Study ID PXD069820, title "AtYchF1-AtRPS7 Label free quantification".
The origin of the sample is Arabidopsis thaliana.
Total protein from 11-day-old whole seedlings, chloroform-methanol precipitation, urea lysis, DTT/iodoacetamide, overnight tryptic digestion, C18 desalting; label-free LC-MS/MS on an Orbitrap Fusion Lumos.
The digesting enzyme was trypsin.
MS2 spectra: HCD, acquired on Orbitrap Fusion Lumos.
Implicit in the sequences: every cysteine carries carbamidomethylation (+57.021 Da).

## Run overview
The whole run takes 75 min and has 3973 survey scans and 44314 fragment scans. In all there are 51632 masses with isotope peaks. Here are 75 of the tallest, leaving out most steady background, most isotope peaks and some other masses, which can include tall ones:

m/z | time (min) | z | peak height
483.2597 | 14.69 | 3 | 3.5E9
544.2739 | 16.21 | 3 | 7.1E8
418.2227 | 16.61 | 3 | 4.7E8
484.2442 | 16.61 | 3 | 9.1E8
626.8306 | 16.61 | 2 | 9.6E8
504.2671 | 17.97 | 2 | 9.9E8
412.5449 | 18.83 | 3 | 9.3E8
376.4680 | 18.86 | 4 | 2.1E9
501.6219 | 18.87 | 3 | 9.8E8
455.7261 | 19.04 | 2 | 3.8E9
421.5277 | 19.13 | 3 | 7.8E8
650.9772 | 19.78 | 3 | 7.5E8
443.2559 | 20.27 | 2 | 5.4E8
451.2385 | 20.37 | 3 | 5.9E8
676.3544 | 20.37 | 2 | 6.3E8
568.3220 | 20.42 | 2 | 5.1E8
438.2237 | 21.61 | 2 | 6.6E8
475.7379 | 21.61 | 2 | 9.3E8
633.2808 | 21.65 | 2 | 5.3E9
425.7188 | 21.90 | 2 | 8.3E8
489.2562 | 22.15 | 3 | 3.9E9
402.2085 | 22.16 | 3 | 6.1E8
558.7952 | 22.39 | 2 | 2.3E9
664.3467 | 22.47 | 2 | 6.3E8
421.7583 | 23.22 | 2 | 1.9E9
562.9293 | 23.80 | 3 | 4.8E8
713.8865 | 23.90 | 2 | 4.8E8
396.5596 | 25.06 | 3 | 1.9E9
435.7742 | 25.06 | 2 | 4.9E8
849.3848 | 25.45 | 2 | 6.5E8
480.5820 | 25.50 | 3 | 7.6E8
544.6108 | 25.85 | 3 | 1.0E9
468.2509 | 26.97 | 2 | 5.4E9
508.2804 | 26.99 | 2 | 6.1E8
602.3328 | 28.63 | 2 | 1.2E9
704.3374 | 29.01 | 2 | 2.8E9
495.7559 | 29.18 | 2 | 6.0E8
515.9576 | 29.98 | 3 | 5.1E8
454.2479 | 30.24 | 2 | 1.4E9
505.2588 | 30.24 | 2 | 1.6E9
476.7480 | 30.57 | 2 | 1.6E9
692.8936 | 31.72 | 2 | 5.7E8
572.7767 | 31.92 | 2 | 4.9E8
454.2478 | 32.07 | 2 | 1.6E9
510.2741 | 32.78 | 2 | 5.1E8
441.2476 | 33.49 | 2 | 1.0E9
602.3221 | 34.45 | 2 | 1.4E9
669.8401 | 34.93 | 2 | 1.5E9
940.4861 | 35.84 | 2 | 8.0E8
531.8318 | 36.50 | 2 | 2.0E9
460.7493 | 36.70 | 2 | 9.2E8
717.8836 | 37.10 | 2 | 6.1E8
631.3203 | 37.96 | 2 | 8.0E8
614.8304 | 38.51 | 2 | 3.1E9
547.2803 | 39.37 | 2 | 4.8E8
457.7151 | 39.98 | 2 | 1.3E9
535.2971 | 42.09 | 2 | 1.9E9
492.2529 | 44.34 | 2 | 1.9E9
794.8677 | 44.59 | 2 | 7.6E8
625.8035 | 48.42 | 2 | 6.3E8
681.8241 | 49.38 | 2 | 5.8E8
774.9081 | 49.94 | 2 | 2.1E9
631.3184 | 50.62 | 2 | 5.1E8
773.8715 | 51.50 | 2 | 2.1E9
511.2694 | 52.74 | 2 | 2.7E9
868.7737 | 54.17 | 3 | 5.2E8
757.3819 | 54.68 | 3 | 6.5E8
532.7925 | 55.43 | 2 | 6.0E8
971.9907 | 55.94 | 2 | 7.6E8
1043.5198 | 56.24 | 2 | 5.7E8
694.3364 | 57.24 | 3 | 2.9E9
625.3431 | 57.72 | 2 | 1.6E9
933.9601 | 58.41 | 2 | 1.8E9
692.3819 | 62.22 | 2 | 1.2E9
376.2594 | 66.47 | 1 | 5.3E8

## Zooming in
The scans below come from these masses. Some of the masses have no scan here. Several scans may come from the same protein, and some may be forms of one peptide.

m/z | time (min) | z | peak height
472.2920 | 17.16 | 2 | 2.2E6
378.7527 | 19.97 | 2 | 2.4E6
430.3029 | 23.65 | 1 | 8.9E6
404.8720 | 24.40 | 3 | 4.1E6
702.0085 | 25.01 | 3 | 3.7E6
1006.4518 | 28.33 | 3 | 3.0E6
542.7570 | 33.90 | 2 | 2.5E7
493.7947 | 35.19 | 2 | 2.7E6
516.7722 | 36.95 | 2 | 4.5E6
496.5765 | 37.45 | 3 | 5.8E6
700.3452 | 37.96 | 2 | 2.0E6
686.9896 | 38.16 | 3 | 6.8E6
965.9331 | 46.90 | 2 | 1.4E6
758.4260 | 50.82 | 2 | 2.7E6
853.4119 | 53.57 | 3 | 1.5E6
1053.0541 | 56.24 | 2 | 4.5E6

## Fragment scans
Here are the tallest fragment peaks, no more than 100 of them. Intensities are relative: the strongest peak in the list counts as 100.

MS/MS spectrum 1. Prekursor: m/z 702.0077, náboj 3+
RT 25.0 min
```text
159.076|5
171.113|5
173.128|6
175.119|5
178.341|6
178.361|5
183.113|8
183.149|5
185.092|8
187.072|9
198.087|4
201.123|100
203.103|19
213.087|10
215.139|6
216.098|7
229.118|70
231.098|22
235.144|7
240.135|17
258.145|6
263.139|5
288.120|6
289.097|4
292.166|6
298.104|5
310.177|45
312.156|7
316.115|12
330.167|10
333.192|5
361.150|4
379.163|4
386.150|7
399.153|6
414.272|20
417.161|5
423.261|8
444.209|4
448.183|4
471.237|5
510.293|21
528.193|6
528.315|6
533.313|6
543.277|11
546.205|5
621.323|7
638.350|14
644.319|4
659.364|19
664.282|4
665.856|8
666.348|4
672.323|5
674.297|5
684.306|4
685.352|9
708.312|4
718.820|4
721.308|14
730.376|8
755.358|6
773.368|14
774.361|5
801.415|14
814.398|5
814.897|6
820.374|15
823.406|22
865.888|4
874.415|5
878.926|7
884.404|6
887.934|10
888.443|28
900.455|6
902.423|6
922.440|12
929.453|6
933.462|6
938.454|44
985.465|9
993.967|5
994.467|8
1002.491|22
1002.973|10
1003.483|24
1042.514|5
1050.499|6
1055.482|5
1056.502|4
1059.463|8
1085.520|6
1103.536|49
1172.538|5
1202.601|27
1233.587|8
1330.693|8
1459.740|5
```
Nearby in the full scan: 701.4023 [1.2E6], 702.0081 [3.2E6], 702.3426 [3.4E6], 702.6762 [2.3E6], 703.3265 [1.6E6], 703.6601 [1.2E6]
Proposed peptides:
* VETEGEEKVTNSYQSIYK: 99%
What each peak is:
- 310.177: y2
- 423.261: y3
- 510.293: y4
- 638.350: y5
- 801.415: y6
- 888.443: y7
- 1002.491: y8
- 1103.536: y9
- 1202.601: y10
- 1330.693: y11
- 665.856: y11++
- 1459.740: y12
- 730.376: y12++
- 823.406: y14++
- 887.934: y15++
- 938.454: y16++
- 1002.973: y17++
- 229.118: b2
- 330.167: b3
- 292.166: y2-H2O
- 621.323: y5-NH3
- 985.465: y8-NH3
- 814.398: y14-H2O++
- 814.897: y14-NH3++
- 878.926: y15-H2O++
- 929.453: y16-H2O++
- 993.967: y17-H2O++
- 994.467: y17-NH3++
- 312.156: b3-H2O
- 884.404: b8-H2O
- 201.123: a2
- 159.076: int(EG-CO)
- 187.072: int(EG)
- 198.087: int(TN-H2O)
- 203.103: int(ET-CO)
- 213.087: int(ET-H2O)
- 216.098: int(TN)
- 231.098: int(ET)
- 240.135: int(EK-H2O)
- 258.145: int(EK)
- 288.120: int(TEG)
- 298.104: int(EGE-H2O)
- 316.115: int(EGE)
- 361.150: int(SYQ-H2O)
- 379.163: int(SYQ)
- 417.161: int(ETEG)
- 444.209: int(GEEK)
- 1003.483: y17++ isotope

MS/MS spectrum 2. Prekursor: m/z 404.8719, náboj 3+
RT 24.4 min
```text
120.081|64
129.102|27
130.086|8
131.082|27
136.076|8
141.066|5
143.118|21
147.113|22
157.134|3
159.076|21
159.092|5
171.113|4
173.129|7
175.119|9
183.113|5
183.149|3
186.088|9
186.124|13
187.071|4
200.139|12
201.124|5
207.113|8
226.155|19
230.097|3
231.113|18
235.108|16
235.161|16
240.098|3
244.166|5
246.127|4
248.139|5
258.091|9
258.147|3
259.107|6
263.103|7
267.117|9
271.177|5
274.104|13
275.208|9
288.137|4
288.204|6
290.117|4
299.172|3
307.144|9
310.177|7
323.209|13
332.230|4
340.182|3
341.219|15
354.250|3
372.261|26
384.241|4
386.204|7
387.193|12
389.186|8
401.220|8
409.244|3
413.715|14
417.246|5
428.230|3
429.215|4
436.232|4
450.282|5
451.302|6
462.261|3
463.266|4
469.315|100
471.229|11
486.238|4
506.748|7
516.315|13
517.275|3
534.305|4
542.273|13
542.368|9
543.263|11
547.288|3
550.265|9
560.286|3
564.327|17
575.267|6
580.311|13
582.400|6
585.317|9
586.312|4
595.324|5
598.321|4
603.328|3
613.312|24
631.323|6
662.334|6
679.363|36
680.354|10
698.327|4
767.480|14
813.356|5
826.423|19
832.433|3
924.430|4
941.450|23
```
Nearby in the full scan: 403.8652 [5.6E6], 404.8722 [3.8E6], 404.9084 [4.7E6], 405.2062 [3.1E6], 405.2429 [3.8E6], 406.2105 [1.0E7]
Proposed peptides:
* ISADFDNFRK: 99%
What each peak is:
- 147.113: y1
- 450.282: y3
- 564.327: y4
- 340.182: y5++
- 826.423: y6
- 413.715: y6++
- 941.450: y7
- 471.229: y7++
- 506.748: y8++
- 550.265: y9++
- 201.124: b2
- 387.193: b4
- 129.102: y1-H2O
- 130.086: y1-NH3
- 662.334: y5-NH3
- 924.430: y7-NH3
- 183.113: b2-H2O
- 173.129: a2
- 244.166: a3
- 274.104: int(SAD)
- 120.081: imm F
Looks chimeric with: QFGIGGALPPKK/3 at m/z 404.91, with y2 275.208, y3 372.261, y4 469.315, b6 560.286, y5 582.400, b7 631.323, y8 767.480

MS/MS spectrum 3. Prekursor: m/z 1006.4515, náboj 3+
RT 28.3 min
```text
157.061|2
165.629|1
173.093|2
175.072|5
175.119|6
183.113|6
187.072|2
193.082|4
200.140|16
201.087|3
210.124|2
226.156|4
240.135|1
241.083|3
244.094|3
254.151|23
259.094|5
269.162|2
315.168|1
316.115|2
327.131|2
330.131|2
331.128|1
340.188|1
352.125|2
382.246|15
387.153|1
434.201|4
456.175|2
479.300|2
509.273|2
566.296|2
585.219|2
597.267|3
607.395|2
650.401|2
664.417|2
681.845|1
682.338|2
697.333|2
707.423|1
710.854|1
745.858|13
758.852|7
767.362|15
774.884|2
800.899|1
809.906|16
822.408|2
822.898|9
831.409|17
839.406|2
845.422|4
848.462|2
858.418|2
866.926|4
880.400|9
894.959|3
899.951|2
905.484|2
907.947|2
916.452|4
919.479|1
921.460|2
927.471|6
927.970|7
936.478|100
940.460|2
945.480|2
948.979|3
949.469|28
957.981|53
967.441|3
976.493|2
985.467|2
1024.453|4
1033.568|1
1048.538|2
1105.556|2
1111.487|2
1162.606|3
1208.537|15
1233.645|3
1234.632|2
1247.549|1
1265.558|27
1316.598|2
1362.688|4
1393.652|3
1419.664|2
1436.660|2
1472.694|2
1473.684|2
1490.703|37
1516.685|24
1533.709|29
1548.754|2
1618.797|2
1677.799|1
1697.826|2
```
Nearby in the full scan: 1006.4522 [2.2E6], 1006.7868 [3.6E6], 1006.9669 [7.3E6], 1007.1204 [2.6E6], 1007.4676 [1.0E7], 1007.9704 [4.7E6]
Proposed peptides:
* VSAGPGPEKPLEAEGEEATAQGSAEEESSSS: 90%
What each peak is:
- 193.082: y2
- 315.168: b4
- 566.296: b7
- 1033.568: b11
- 1162.606: b12
- 1233.645: b13
- 1362.688: b14
- 681.845: b14++
- 1548.754: b16
- 774.884: b16++
- 1677.799: b17
- 839.406: b17++
- 175.072: y2-H2O
- 240.135: b3-H2O
- 916.452: b19-H2O++

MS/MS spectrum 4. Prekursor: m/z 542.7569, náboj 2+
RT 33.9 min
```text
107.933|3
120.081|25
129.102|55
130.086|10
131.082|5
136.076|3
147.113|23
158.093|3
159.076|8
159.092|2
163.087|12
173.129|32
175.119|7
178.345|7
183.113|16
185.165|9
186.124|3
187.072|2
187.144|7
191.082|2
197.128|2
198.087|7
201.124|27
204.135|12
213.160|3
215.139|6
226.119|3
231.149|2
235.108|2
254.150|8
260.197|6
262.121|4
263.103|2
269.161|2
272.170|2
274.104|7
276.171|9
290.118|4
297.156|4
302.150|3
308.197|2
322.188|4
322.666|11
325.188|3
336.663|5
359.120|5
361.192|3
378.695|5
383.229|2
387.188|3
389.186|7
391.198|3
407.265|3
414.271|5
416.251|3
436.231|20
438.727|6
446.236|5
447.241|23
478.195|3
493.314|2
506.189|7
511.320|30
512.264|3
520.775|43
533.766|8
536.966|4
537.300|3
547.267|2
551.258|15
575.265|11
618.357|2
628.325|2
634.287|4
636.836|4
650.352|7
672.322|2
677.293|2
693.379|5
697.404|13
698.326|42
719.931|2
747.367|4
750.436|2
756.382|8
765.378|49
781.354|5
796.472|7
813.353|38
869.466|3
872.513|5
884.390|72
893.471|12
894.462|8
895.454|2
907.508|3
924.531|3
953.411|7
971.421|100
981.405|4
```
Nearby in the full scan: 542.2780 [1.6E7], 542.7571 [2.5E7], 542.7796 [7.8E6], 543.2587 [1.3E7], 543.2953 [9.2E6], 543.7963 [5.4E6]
Compared with scan 2, the neutral mass is about 128.09 Da lighter. The peaks in common include scan 2's b2 and b4. Moved by the same mass: that scan's y3 to 322.188 (y2 here), y4 to 436.231 (y3 here), y6 to 698.326 (y5 here), y7 to 813.353 (y6 here).
Proposed peptides:
* ISADFDNFR: 99%
What each peak is:
- 175.119: y1
- 322.188: y2
- 436.231: y3
- 551.258: y4
- 698.326: y5
- 813.353: y6
- 884.390: y7
- 971.421: y8
- 201.124: b2
- 387.188: b4
- 158.093: y1-NH3
- 953.411: y8-H2O
- 183.113: b2-H2O
- 254.150: b3-H2O
- 173.129: a2
- 131.082: int(SA-CO)
- 159.076: int(SA)
- 187.072: int(AD)
- 235.108: int(DF-CO)
- 262.121: int(NF)
- 263.103: int(DF)
- 274.104: int(SAD)
- 120.081: imm F

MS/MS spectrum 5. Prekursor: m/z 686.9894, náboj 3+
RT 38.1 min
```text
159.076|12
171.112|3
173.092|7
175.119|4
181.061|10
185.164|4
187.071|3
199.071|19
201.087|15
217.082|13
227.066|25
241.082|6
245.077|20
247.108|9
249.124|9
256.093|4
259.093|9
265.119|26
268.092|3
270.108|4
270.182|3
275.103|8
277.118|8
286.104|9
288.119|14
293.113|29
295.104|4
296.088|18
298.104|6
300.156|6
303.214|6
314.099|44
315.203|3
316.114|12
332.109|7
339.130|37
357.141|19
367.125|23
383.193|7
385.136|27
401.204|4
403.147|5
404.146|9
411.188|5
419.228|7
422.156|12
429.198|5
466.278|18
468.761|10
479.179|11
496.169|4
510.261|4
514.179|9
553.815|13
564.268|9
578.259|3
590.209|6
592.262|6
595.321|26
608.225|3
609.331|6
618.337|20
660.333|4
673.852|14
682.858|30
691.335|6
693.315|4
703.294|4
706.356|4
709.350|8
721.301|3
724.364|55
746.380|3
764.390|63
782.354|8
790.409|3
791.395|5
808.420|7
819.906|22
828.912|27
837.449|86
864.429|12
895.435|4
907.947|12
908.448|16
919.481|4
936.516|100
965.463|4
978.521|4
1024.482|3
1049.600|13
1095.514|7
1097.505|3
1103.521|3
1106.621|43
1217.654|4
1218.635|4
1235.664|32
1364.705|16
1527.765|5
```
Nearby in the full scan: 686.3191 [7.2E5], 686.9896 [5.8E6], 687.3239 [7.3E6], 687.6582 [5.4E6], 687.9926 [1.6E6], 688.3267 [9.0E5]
Proposed peptides:
* EDSAEYEEGIVLEEYRK: 99%
What each peak is:
- 303.214: y2
- 466.278: y3
- 595.321: y4
- 724.364: y5
- 837.449: y6
- 419.228: y6++
- 936.516: y7
- 468.761: y7++
- 1049.600: y8
- 1106.621: y9
- 553.815: y9++
- 1235.664: y10
- 618.337: y10++
- 1364.705: y11
- 682.858: y11++
- 1527.765: y12
- 764.390: y12++
- 828.912: y13++
- 864.429: y14++
- 907.947: y15++
- 965.463: y16++
- 245.077: b2
- 332.109: b3
- 403.147: b4
- 706.356: y5-H2O
- 919.481: y7-NH3
- 1217.654: y10-H2O
- 1218.635: y10-NH3
- 609.331: y10-H2O++
- 673.852: y11-H2O++
- 819.906: y13-H2O++
- 227.066: b2-H2O
- 314.099: b3-H2O
- 385.136: b4-H2O
- 514.179: b5-H2O
- 217.082: a2
- 159.076: int(SA)
- 171.112: int(GI)
- 173.092: int(AE-CO)
- 187.071: int(EG)
- 201.087: int(AE)
- 241.082: int(EE-H2O)
- 259.093: int(EE)
- 265.119: int(EY-CO)
- 270.108: int(SAE-H2O)
- 270.182: int(GIV)
- 275.103: int(EY-H2O)
- 288.119: int(SAE)
- 293.113: int(EY)
- 298.104: int(EEG-H2O)
- 300.156: int(EGI)
- 316.114: int(EEG)
- 404.146: int(EYE-H2O)
- 422.156: int(EYE)
- 429.198: int(EEGI)
- 479.179: int(YEEG)
- 578.259: int(EEYR)
- 908.448: y15++ isotope

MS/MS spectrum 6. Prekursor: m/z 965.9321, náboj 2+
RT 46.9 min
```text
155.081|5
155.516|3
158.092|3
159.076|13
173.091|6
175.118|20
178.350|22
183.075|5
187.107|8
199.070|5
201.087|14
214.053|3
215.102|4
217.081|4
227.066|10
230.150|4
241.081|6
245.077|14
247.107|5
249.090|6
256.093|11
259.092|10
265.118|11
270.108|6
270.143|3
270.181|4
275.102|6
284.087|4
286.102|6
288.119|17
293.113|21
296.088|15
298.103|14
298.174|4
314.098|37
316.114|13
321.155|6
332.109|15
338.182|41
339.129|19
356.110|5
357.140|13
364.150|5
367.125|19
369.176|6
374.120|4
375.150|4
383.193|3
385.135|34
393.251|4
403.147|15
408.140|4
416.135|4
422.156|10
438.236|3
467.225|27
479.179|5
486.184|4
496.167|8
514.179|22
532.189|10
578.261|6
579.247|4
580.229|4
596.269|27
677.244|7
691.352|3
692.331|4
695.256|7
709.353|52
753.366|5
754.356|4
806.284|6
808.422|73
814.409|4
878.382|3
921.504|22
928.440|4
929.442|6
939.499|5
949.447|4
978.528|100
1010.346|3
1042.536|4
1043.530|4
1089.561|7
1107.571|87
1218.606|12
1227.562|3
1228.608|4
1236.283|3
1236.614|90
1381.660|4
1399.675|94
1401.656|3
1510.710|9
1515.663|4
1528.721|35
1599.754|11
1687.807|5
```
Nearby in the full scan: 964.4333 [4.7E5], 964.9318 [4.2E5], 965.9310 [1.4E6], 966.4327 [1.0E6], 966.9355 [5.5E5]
Relative to scan 5, this peptide measures about 128.10 Da lighter. Recurring here: that scan's b2, b3 and b4. Moved by the same mass: that scan's y2 to 175.118 (y1 here), y3 to 338.182 (y2 here), y4 to 467.225 (y3 here), y5 to 596.269 (y4 here), y6 to 709.353 (y5 here).
Proposed peptides:
* EDSAEYEEGIVLEEYR: 99%
What each peak is:
- 175.118: y1
- 338.182: y2
- 467.225: y3
- 596.269: y4
- 709.353: y5
- 808.422: y6
- 921.504: y7
- 978.528: y8
- 1107.571: y9
- 1236.614: y10
- 1399.675: y11
- 1528.721: y12
- 1599.754: y13
- 245.077: b2
- 332.109: b3
- 403.147: b4
- 532.189: b5
- 695.256: b6
- 158.092: y1-NH3
- 321.155: y2-NH3
- 578.261: y4-H2O
- 579.247: y4-NH3
- 692.331: y5-NH3
- 1089.561: y9-H2O
- 1218.606: y10-H2O
- 1381.660: y11-H2O
- 1510.710: y12-H2O
- 227.066: b2-H2O
- 314.098: b3-H2O
- 385.135: b4-H2O
- 514.179: b5-H2O
- 677.244: b6-H2O
- 806.284: b7-H2O
- 217.081: a2
- 375.150: a4
- 159.076: int(SA)
- 173.091: int(AE-CO)
- 183.075: int(AE-H2O)
- 201.087: int(AE)
- 241.081: int(EE-H2O)
- 259.092: int(EE)
- 265.118: int(EY-CO)
- 270.108: int(SAE-H2O)
- 270.181: int(GIV)
- 275.102: int(EY-H2O)
- 288.119: int(SAE)
- 293.113: int(EY)
- 298.103: int(EEG-H2O)
- 316.114: int(EEG)
- 364.150: int(AEY)
- 422.156: int(EYE)
- 479.179: int(YEEG)

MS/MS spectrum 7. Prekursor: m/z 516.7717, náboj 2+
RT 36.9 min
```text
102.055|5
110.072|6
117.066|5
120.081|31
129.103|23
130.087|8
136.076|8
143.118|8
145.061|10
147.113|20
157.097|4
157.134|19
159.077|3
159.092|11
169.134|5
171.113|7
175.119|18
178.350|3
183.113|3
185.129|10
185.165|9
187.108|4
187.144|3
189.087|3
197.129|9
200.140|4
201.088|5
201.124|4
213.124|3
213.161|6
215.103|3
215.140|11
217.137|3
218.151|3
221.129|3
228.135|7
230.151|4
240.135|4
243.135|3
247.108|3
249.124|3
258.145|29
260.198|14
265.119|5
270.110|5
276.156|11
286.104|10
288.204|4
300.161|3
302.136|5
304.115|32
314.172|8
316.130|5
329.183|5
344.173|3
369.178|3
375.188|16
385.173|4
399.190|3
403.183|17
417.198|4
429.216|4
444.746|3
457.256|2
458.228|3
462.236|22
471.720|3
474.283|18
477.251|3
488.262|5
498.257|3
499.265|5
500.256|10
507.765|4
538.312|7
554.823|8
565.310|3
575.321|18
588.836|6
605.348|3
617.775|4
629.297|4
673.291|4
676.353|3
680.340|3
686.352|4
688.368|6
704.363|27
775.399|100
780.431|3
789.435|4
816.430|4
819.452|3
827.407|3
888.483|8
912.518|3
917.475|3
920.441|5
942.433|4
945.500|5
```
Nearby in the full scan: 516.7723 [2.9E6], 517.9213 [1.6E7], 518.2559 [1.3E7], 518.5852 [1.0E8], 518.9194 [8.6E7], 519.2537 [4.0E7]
Proposed peptides:
* SGIAEIWEK: 99%
What each peak is:
- 147.113: y1
- 276.156: y2
- 462.236: y3
- 575.321: y4
- 704.363: y5
- 775.399: y6
- 888.483: y7
- 444.746: y7++
- 945.500: y8
- 145.061: b2
- 258.145: b3
- 329.183: b4
- 458.228: b5
- 129.103: y1-H2O
- 130.087: y1-NH3
- 686.352: y5-H2O
- 344.173: y5-NH3++
- 240.135: b3-H2O
- 117.066: a2
- 230.151: a3
- 507.765: prec-H2O++
- 314.172: int(IAE)
- 429.216: int(EIW)
- 102.055: imm E
- 159.092: imm W

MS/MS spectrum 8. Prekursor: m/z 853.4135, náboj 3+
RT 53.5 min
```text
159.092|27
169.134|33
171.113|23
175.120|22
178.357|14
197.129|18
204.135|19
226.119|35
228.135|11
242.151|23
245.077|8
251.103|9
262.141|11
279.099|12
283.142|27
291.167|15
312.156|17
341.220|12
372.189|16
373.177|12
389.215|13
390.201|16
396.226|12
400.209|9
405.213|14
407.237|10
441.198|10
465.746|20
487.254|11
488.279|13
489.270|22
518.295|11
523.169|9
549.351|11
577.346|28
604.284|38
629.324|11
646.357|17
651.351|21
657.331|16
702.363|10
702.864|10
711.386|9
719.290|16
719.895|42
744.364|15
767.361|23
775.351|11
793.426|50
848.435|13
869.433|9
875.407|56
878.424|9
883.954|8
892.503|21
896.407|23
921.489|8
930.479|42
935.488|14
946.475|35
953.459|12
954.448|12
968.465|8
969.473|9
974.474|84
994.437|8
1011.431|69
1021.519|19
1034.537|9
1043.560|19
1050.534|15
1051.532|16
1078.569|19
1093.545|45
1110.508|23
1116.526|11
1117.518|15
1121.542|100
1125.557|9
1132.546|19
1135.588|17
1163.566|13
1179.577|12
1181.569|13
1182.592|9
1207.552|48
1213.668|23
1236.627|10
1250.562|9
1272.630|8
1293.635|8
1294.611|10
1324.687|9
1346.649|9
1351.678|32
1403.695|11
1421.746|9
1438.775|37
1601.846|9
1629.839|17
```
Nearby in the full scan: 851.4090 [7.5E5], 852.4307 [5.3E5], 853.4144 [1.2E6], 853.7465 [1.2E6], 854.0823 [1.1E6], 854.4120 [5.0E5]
Proposed peptides:
* GIAVVHPAFWGTDPVDEYDVQDK: 99%
What each peak is:
- 262.141: y2
- 390.201: y3
- 489.270: y4
- 604.284: y5
- 767.361: y6
- 896.407: y7
- 1011.431: y8
- 1110.508: y9
- 1207.552: y10
- 171.113: b2
- 242.151: b3
- 341.220: b4
- 577.346: b6
- 892.503: b9
- 1078.569: b10
- 1135.588: b11
- 1351.678: b13
- 372.189: y3-H2O
- 373.177: y3-NH3
- 549.351: a6
- 312.156: int(DPV)
- 441.198: int(PVDE)
- 523.169: int(DEYD)
- 719.290: int(PVDEYD)
- 159.092: imm W

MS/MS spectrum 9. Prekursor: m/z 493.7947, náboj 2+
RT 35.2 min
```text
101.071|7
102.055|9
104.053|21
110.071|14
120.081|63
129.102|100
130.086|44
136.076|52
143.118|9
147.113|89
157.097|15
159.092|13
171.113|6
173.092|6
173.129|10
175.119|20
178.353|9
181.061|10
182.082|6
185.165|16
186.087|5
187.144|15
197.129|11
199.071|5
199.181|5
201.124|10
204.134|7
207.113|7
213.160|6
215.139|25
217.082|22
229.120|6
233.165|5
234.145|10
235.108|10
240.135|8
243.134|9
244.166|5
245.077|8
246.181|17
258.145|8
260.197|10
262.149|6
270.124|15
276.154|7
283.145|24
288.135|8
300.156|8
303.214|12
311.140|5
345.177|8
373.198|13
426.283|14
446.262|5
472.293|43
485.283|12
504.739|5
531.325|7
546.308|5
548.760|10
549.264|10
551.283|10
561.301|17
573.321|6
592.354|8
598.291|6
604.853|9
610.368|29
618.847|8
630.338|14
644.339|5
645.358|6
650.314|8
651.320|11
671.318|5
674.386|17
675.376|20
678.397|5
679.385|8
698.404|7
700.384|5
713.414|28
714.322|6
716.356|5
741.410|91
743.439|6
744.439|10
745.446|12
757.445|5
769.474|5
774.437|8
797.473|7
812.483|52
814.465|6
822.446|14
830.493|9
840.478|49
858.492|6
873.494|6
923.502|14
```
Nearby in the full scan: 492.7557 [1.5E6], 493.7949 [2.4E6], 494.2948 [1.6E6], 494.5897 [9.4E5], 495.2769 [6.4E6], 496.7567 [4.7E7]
Proposed peptides:
* (carb)-LLRPSMVK: 85%
What each peak is:
- 147.113: y1
- 246.181: y2
- 561.301: y5
- 830.493: y7
- 157.097: b1
- 426.283: b3
- 610.368: b5
- 741.410: b6
- 840.478: b7
- 130.086: y1-NH3
- 700.384: y6-NH3
- 812.483: y7-H2O
- 592.354: b5-H2O
- 129.102: a1
- 713.414: a6
- 485.283: prec-NH3++
- 104.053: imm M

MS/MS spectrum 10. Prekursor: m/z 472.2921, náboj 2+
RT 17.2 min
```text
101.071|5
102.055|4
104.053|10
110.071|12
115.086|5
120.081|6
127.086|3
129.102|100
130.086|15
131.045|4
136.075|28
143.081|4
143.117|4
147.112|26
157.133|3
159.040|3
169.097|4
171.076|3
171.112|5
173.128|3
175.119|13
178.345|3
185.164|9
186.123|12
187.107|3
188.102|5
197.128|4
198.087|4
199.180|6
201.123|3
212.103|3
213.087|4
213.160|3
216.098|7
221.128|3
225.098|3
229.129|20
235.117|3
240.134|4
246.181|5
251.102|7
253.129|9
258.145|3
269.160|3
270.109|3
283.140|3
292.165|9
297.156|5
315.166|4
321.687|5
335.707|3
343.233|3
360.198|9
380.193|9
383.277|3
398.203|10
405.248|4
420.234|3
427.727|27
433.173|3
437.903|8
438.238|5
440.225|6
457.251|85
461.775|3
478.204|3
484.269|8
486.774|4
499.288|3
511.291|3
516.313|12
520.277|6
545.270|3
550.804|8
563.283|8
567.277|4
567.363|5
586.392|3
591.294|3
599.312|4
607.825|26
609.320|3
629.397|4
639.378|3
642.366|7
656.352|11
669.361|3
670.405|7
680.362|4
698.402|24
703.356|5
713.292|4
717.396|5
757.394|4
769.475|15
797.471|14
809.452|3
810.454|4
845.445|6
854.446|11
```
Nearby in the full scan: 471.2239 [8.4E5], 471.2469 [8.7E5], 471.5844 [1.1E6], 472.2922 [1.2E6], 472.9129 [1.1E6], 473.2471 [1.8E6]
Compared with scan 9, the neutral mass is about 43.01 Da lighter. Recurring here: scan 9's y1 and y2. Moved by the same mass: that scan's b3 to 383.277, b5 to 567.363, b6 to 698.402, b7 to 797.471.
Proposed peptides:
* LLRPSMVK: 90%
What each peak is:
- 147.112: y1
- 246.181: y2
- 383.277: b3
- 567.363: b5
- 698.402: b6
- 797.471: b7
- 129.102: y1-H2O
- 130.086: y1-NH3
- 360.198: y3-NH3
- 199.180: a2
- 670.405: a6
- 769.475: a7
- 104.053: imm M

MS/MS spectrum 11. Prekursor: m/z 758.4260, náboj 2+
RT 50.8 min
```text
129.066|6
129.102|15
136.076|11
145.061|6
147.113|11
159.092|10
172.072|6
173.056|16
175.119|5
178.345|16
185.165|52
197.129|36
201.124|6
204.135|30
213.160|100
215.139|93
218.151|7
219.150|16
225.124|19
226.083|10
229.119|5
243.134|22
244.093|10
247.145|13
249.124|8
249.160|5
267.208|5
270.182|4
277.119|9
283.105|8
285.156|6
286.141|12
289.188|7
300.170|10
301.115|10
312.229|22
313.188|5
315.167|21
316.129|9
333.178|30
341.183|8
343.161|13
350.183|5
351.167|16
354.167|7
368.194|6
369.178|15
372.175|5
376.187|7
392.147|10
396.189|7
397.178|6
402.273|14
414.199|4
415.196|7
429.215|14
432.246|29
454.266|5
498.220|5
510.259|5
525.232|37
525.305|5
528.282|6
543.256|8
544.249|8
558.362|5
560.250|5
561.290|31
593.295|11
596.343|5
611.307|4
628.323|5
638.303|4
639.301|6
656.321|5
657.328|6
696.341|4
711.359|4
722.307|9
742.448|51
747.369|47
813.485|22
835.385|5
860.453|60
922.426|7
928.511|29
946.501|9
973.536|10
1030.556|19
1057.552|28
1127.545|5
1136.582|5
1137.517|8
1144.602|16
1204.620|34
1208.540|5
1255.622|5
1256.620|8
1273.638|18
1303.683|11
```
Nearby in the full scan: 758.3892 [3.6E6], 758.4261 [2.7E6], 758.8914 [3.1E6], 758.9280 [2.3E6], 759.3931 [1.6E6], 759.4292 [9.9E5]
Proposed peptides:
* VLVFEDAPSGVLAAK: 99%
What each peak is:
- 147.113: y1
- 218.151: y2
- 289.188: y3
- 402.273: y4
- 558.362: y6
- 742.448: y8
- 813.485: y9
- 928.511: y10
- 1057.552: y11
- 1204.620: y12
- 1303.683: y13
- 213.160: b2
- 312.229: b3
- 129.102: y1-H2O
- 201.124: y2-NH3
- 185.165: a2
- 270.182: int(GVL)
- 341.183: int(PSGV)
- 376.187: int(VFE)
- 392.147: int(FED)
- 454.266: int(PSGVL)
- 525.305: int(PSGVLA)
Looks chimeric with: EIENGILWEVEGK/2 at m/z 758.39, with y2 204.135, b2 243.134, y3 333.178, b3 372.175, y4 432.246, y5 561.290, y6 747.369, y7 860.453, y8 973.536, y9 1030.556, y10 1144.602, y11 1273.638

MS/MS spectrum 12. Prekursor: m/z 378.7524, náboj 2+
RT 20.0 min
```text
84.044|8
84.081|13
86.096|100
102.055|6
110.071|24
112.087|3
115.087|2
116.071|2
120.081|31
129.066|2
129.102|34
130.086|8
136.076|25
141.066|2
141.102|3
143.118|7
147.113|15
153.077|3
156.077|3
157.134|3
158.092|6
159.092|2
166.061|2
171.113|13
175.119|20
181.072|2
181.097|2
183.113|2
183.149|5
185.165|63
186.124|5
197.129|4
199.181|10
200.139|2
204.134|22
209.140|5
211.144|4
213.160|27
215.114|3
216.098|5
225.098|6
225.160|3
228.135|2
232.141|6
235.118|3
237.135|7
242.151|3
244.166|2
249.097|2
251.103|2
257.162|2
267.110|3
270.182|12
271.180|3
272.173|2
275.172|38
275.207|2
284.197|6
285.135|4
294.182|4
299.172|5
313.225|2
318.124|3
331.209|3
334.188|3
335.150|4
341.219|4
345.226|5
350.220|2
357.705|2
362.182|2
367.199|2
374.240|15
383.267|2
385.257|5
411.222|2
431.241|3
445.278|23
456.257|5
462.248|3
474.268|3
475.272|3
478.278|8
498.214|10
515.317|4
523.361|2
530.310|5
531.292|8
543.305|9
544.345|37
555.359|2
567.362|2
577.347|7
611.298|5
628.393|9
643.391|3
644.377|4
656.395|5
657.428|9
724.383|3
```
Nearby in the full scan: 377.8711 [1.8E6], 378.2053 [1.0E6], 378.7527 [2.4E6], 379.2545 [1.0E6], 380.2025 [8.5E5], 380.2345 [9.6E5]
Proposed peptides:
* VLVAVAGK: 99%
What each peak is:
- 147.113: y1
- 204.134: y2
- 275.172: y3
- 374.240: y4
- 445.278: y5
- 544.345: y6
- 657.428: y7
- 213.160: b2
- 383.267: b4
- 129.102: y1-H2O
- 130.086: y1-NH3
- 186.124: y2-H2O
- 257.162: y3-H2O
- 185.165: a2
- 129.066: int(AG)
- 143.118: int(VA-CO)
- 171.113: int(VA)
- 228.135: int(VAG)
- 242.151: int(AVA)
- 270.182: int(VAV)
- 299.172: int(AVAG)
- 341.219: int(VAVA)
- 84.081: imm K-NH3
- 86.096: imm L/I
Looks chimeric with: LLGAEVR/2 at m/z 379.23, with y1 175.119, b3 284.197, y4 474.268, y5 531.292, y6 644.377

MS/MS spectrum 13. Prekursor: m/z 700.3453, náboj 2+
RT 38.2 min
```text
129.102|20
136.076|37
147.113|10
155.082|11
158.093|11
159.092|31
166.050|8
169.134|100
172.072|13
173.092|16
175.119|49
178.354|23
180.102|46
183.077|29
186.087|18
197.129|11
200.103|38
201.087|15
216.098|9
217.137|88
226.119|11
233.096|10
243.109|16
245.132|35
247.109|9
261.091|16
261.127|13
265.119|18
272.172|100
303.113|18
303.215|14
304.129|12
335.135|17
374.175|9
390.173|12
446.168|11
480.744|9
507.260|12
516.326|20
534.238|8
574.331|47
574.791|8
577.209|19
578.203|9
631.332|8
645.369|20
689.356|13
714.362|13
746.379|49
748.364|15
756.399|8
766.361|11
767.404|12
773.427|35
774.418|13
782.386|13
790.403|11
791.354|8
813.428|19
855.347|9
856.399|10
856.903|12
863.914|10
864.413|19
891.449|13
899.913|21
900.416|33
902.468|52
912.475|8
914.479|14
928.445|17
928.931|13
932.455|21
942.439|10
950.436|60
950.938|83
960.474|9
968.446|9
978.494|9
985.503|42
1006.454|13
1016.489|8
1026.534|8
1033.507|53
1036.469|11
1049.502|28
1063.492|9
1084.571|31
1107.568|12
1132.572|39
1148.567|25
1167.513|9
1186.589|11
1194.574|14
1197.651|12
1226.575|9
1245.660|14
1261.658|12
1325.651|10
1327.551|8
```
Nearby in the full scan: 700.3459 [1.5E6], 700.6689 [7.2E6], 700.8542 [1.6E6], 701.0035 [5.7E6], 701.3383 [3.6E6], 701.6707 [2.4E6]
Proposed peptides:
* NAGMNVVMVPDPR: 90%
What each peak is:
- 175.119: y1
- 272.172: y2
- 714.362: y6
- 813.428: y7
- 1026.534: y9
- 186.087: b2
- 243.109: b3
- 158.093: a2
Looks chimeric with: LMEYGNM(ox)LVMEQENVKR/3 at m/z 700.67, with b2 245.132, y2 303.215, b3 374.175, y4 516.326, y5 645.369, y6 773.427, y7 902.468, y8 1033.507, y9 1132.572, y10 1245.660

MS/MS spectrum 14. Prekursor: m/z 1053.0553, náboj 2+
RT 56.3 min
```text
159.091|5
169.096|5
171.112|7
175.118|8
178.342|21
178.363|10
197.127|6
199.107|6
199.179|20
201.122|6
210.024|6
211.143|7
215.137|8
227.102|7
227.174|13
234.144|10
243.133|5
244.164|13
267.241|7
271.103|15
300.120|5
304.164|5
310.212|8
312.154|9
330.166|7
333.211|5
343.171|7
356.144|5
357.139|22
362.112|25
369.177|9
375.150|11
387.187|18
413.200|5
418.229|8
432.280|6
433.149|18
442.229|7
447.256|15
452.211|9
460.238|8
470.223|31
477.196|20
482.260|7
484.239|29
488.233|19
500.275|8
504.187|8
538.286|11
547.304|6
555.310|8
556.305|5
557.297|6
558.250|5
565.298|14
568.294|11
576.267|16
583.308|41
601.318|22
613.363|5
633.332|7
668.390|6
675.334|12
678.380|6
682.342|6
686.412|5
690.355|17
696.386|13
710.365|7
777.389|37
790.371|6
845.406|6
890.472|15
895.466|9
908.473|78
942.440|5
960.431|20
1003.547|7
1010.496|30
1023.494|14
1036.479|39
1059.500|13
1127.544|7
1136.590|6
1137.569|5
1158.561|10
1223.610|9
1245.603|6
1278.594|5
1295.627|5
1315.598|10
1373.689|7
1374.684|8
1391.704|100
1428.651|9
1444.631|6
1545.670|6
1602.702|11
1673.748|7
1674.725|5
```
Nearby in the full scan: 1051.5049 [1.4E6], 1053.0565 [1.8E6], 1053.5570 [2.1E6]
Proposed peptides:
* LIGTDTIPASLDPTYDVVSK: 99%
What each peak is:
- 234.144: y2
- 333.211: y3
- 432.280: y4
- 547.304: y5
- 710.365: y6
- 908.473: y8
- 1023.494: y9
- 1136.590: y10
- 1223.610: y11
- 1391.704: y13
- 227.174: b2
- 500.275: b5
- 601.318: b6
- 890.472: y8-H2O
- 1373.689: y13-H2O
- 1374.684: y13-NH3
- 482.260: b5-H2O
- 583.308: b6-H2O
- 696.386: b7-H2O
- 199.179: a2
- 312.154: int(DTI-H2O)
- 330.166: int(DTI)
- 375.150: int(GTDT)
- 387.187: int(IGTD)
- 413.200: int(SLDP)
- 477.196: int(DPTY)
- 484.239: int(PASLD)
- 576.267: int(PTYDV)
- 675.334: int(PTYDVV)

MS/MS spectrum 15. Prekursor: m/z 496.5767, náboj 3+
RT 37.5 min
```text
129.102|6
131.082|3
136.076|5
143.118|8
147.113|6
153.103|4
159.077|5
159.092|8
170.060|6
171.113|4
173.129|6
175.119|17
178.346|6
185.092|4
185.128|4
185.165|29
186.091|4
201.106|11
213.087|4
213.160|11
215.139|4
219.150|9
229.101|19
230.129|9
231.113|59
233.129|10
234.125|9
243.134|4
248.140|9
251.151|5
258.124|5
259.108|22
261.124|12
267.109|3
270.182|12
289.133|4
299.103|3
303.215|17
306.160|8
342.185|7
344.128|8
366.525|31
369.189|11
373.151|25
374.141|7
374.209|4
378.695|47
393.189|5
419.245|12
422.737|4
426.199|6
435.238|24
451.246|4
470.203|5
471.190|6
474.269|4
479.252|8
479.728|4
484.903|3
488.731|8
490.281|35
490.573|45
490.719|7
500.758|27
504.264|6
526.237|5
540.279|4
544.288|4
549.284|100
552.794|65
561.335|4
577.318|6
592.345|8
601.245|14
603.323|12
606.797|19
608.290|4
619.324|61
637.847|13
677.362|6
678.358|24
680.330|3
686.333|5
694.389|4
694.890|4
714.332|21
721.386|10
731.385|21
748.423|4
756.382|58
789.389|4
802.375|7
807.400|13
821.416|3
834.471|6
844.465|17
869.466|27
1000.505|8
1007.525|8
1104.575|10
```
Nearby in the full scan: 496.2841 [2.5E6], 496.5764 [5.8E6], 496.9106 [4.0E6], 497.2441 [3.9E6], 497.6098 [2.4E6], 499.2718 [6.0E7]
Proposed peptides:
* QFDPMLHEAIMR: 99%
What each peak is:
- 175.119: y1
- 306.160: y2
- 419.245: y3
- 490.281: y4
- 619.324: y5
- 756.382: y6
- 378.695: y6++
- 869.466: y7
- 435.238: y7++
- 1000.505: y8
- 500.758: y8++
- 549.284: y9++
- 366.525: y9+++
- 606.797: y10++
- 680.330: y11++
- 289.133: y2-NH3
- 540.279: y9-H2O++
- 258.124: b2-H2O
- 259.108: b2-NH3
- 373.151: b3-H2O
- 470.203: b4-H2O
- 471.190: b4-NH3
- 601.245: b5-H2O
- 714.332: b6-H2O
- 426.199: b7-H2O++
- 490.719: b8-H2O++
- 526.237: b9-H2O++
- 248.140: a2
- 490.573: prec-H2O+++
- 185.092: int(DP-CO)
- 185.128: int(AI)
- 201.106: int(PM-CO)
- 213.087: int(DP)
- 229.101: int(PM)
- 251.151: int(LH)
- 267.109: int(HE)
- 342.185: int(PML)
- 344.128: int(DPM)
- 608.290: int(PMLHE)
Looks chimeric with: VLGLPYLQGQDKR/3 at m/z 496.28, with b2 213.160, b3 270.182, y2 303.215, y5 603.323, y6 731.385, y7 844.465, y8 1007.525, y9 1104.575

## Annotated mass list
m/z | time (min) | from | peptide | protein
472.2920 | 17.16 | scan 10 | LLRPSMVK | GrpE protein homolog (Q9XQC7)
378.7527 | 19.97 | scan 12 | VLVAVAGK | CXE5 (or a close relative)
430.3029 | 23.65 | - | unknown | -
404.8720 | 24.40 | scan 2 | ISADFDNFRK | GrpE protein homolog (Q9XQC7)
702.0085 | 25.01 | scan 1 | VETEGEEKVTNSYQSIYK | GrpE protein homolog (Q9XQC7)
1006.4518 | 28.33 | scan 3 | VSAGPGPEKPLEAEGEEATAQGSAEEESSSS | GrpE protein homolog (Q9XQC7)
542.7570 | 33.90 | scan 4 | ISADFDNFR | GrpE protein homolog (Q9XQC7)
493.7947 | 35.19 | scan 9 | (carb)-LLRPSMVK | GrpE protein homolog (Q9XQC7)
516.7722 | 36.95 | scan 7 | SGIAEIWEK | CXE5
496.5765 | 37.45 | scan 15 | QFDPMLHEAIMR | GrpE protein homolog (Q9XQC7)
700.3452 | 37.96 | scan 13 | NAGMNVVMVPDPR | GPP2
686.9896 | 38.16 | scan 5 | EDSAEYEEGIVLEEYRK | GrpE protein homolog (Q9XQC7)
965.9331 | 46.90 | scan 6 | EDSAEYEEGIVLEEYR | GrpE protein homolog (Q9XQC7)
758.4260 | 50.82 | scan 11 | VLVFEDAPSGVLAAK | GPP2
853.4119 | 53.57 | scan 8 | GIAVVHPAFWGTDPVDEYDVQDK | CXE5
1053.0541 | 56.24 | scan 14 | LIGTDTIPASLDPTYDVVSK | CXE5

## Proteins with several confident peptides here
- Scans 1, 2, 3, 4, 5, 6, 9, 10 and 15: 8 peptides of GrpE protein homolog (EMB1241, Q9XQC7). These scans cover residues 169-178, 215-232, 252-280 and 288-326 of its 326 residues.
- Scans 7, 8, 12 and 14: 4 peptides of Probable carboxylesterase 5 (CXE5, Q9FX94). These scans cover residues 24-43, 188-210, 214-222 and 254-261 of its 319 residues. 1 of the peptides could also come from a close relative.
- Scans 11 and 13: 2 peptides of (DL)-glycerol-3-phosphatase 2 (GPP2, Q8VZP1). These scans cover residues 180-207 of its 240 residues.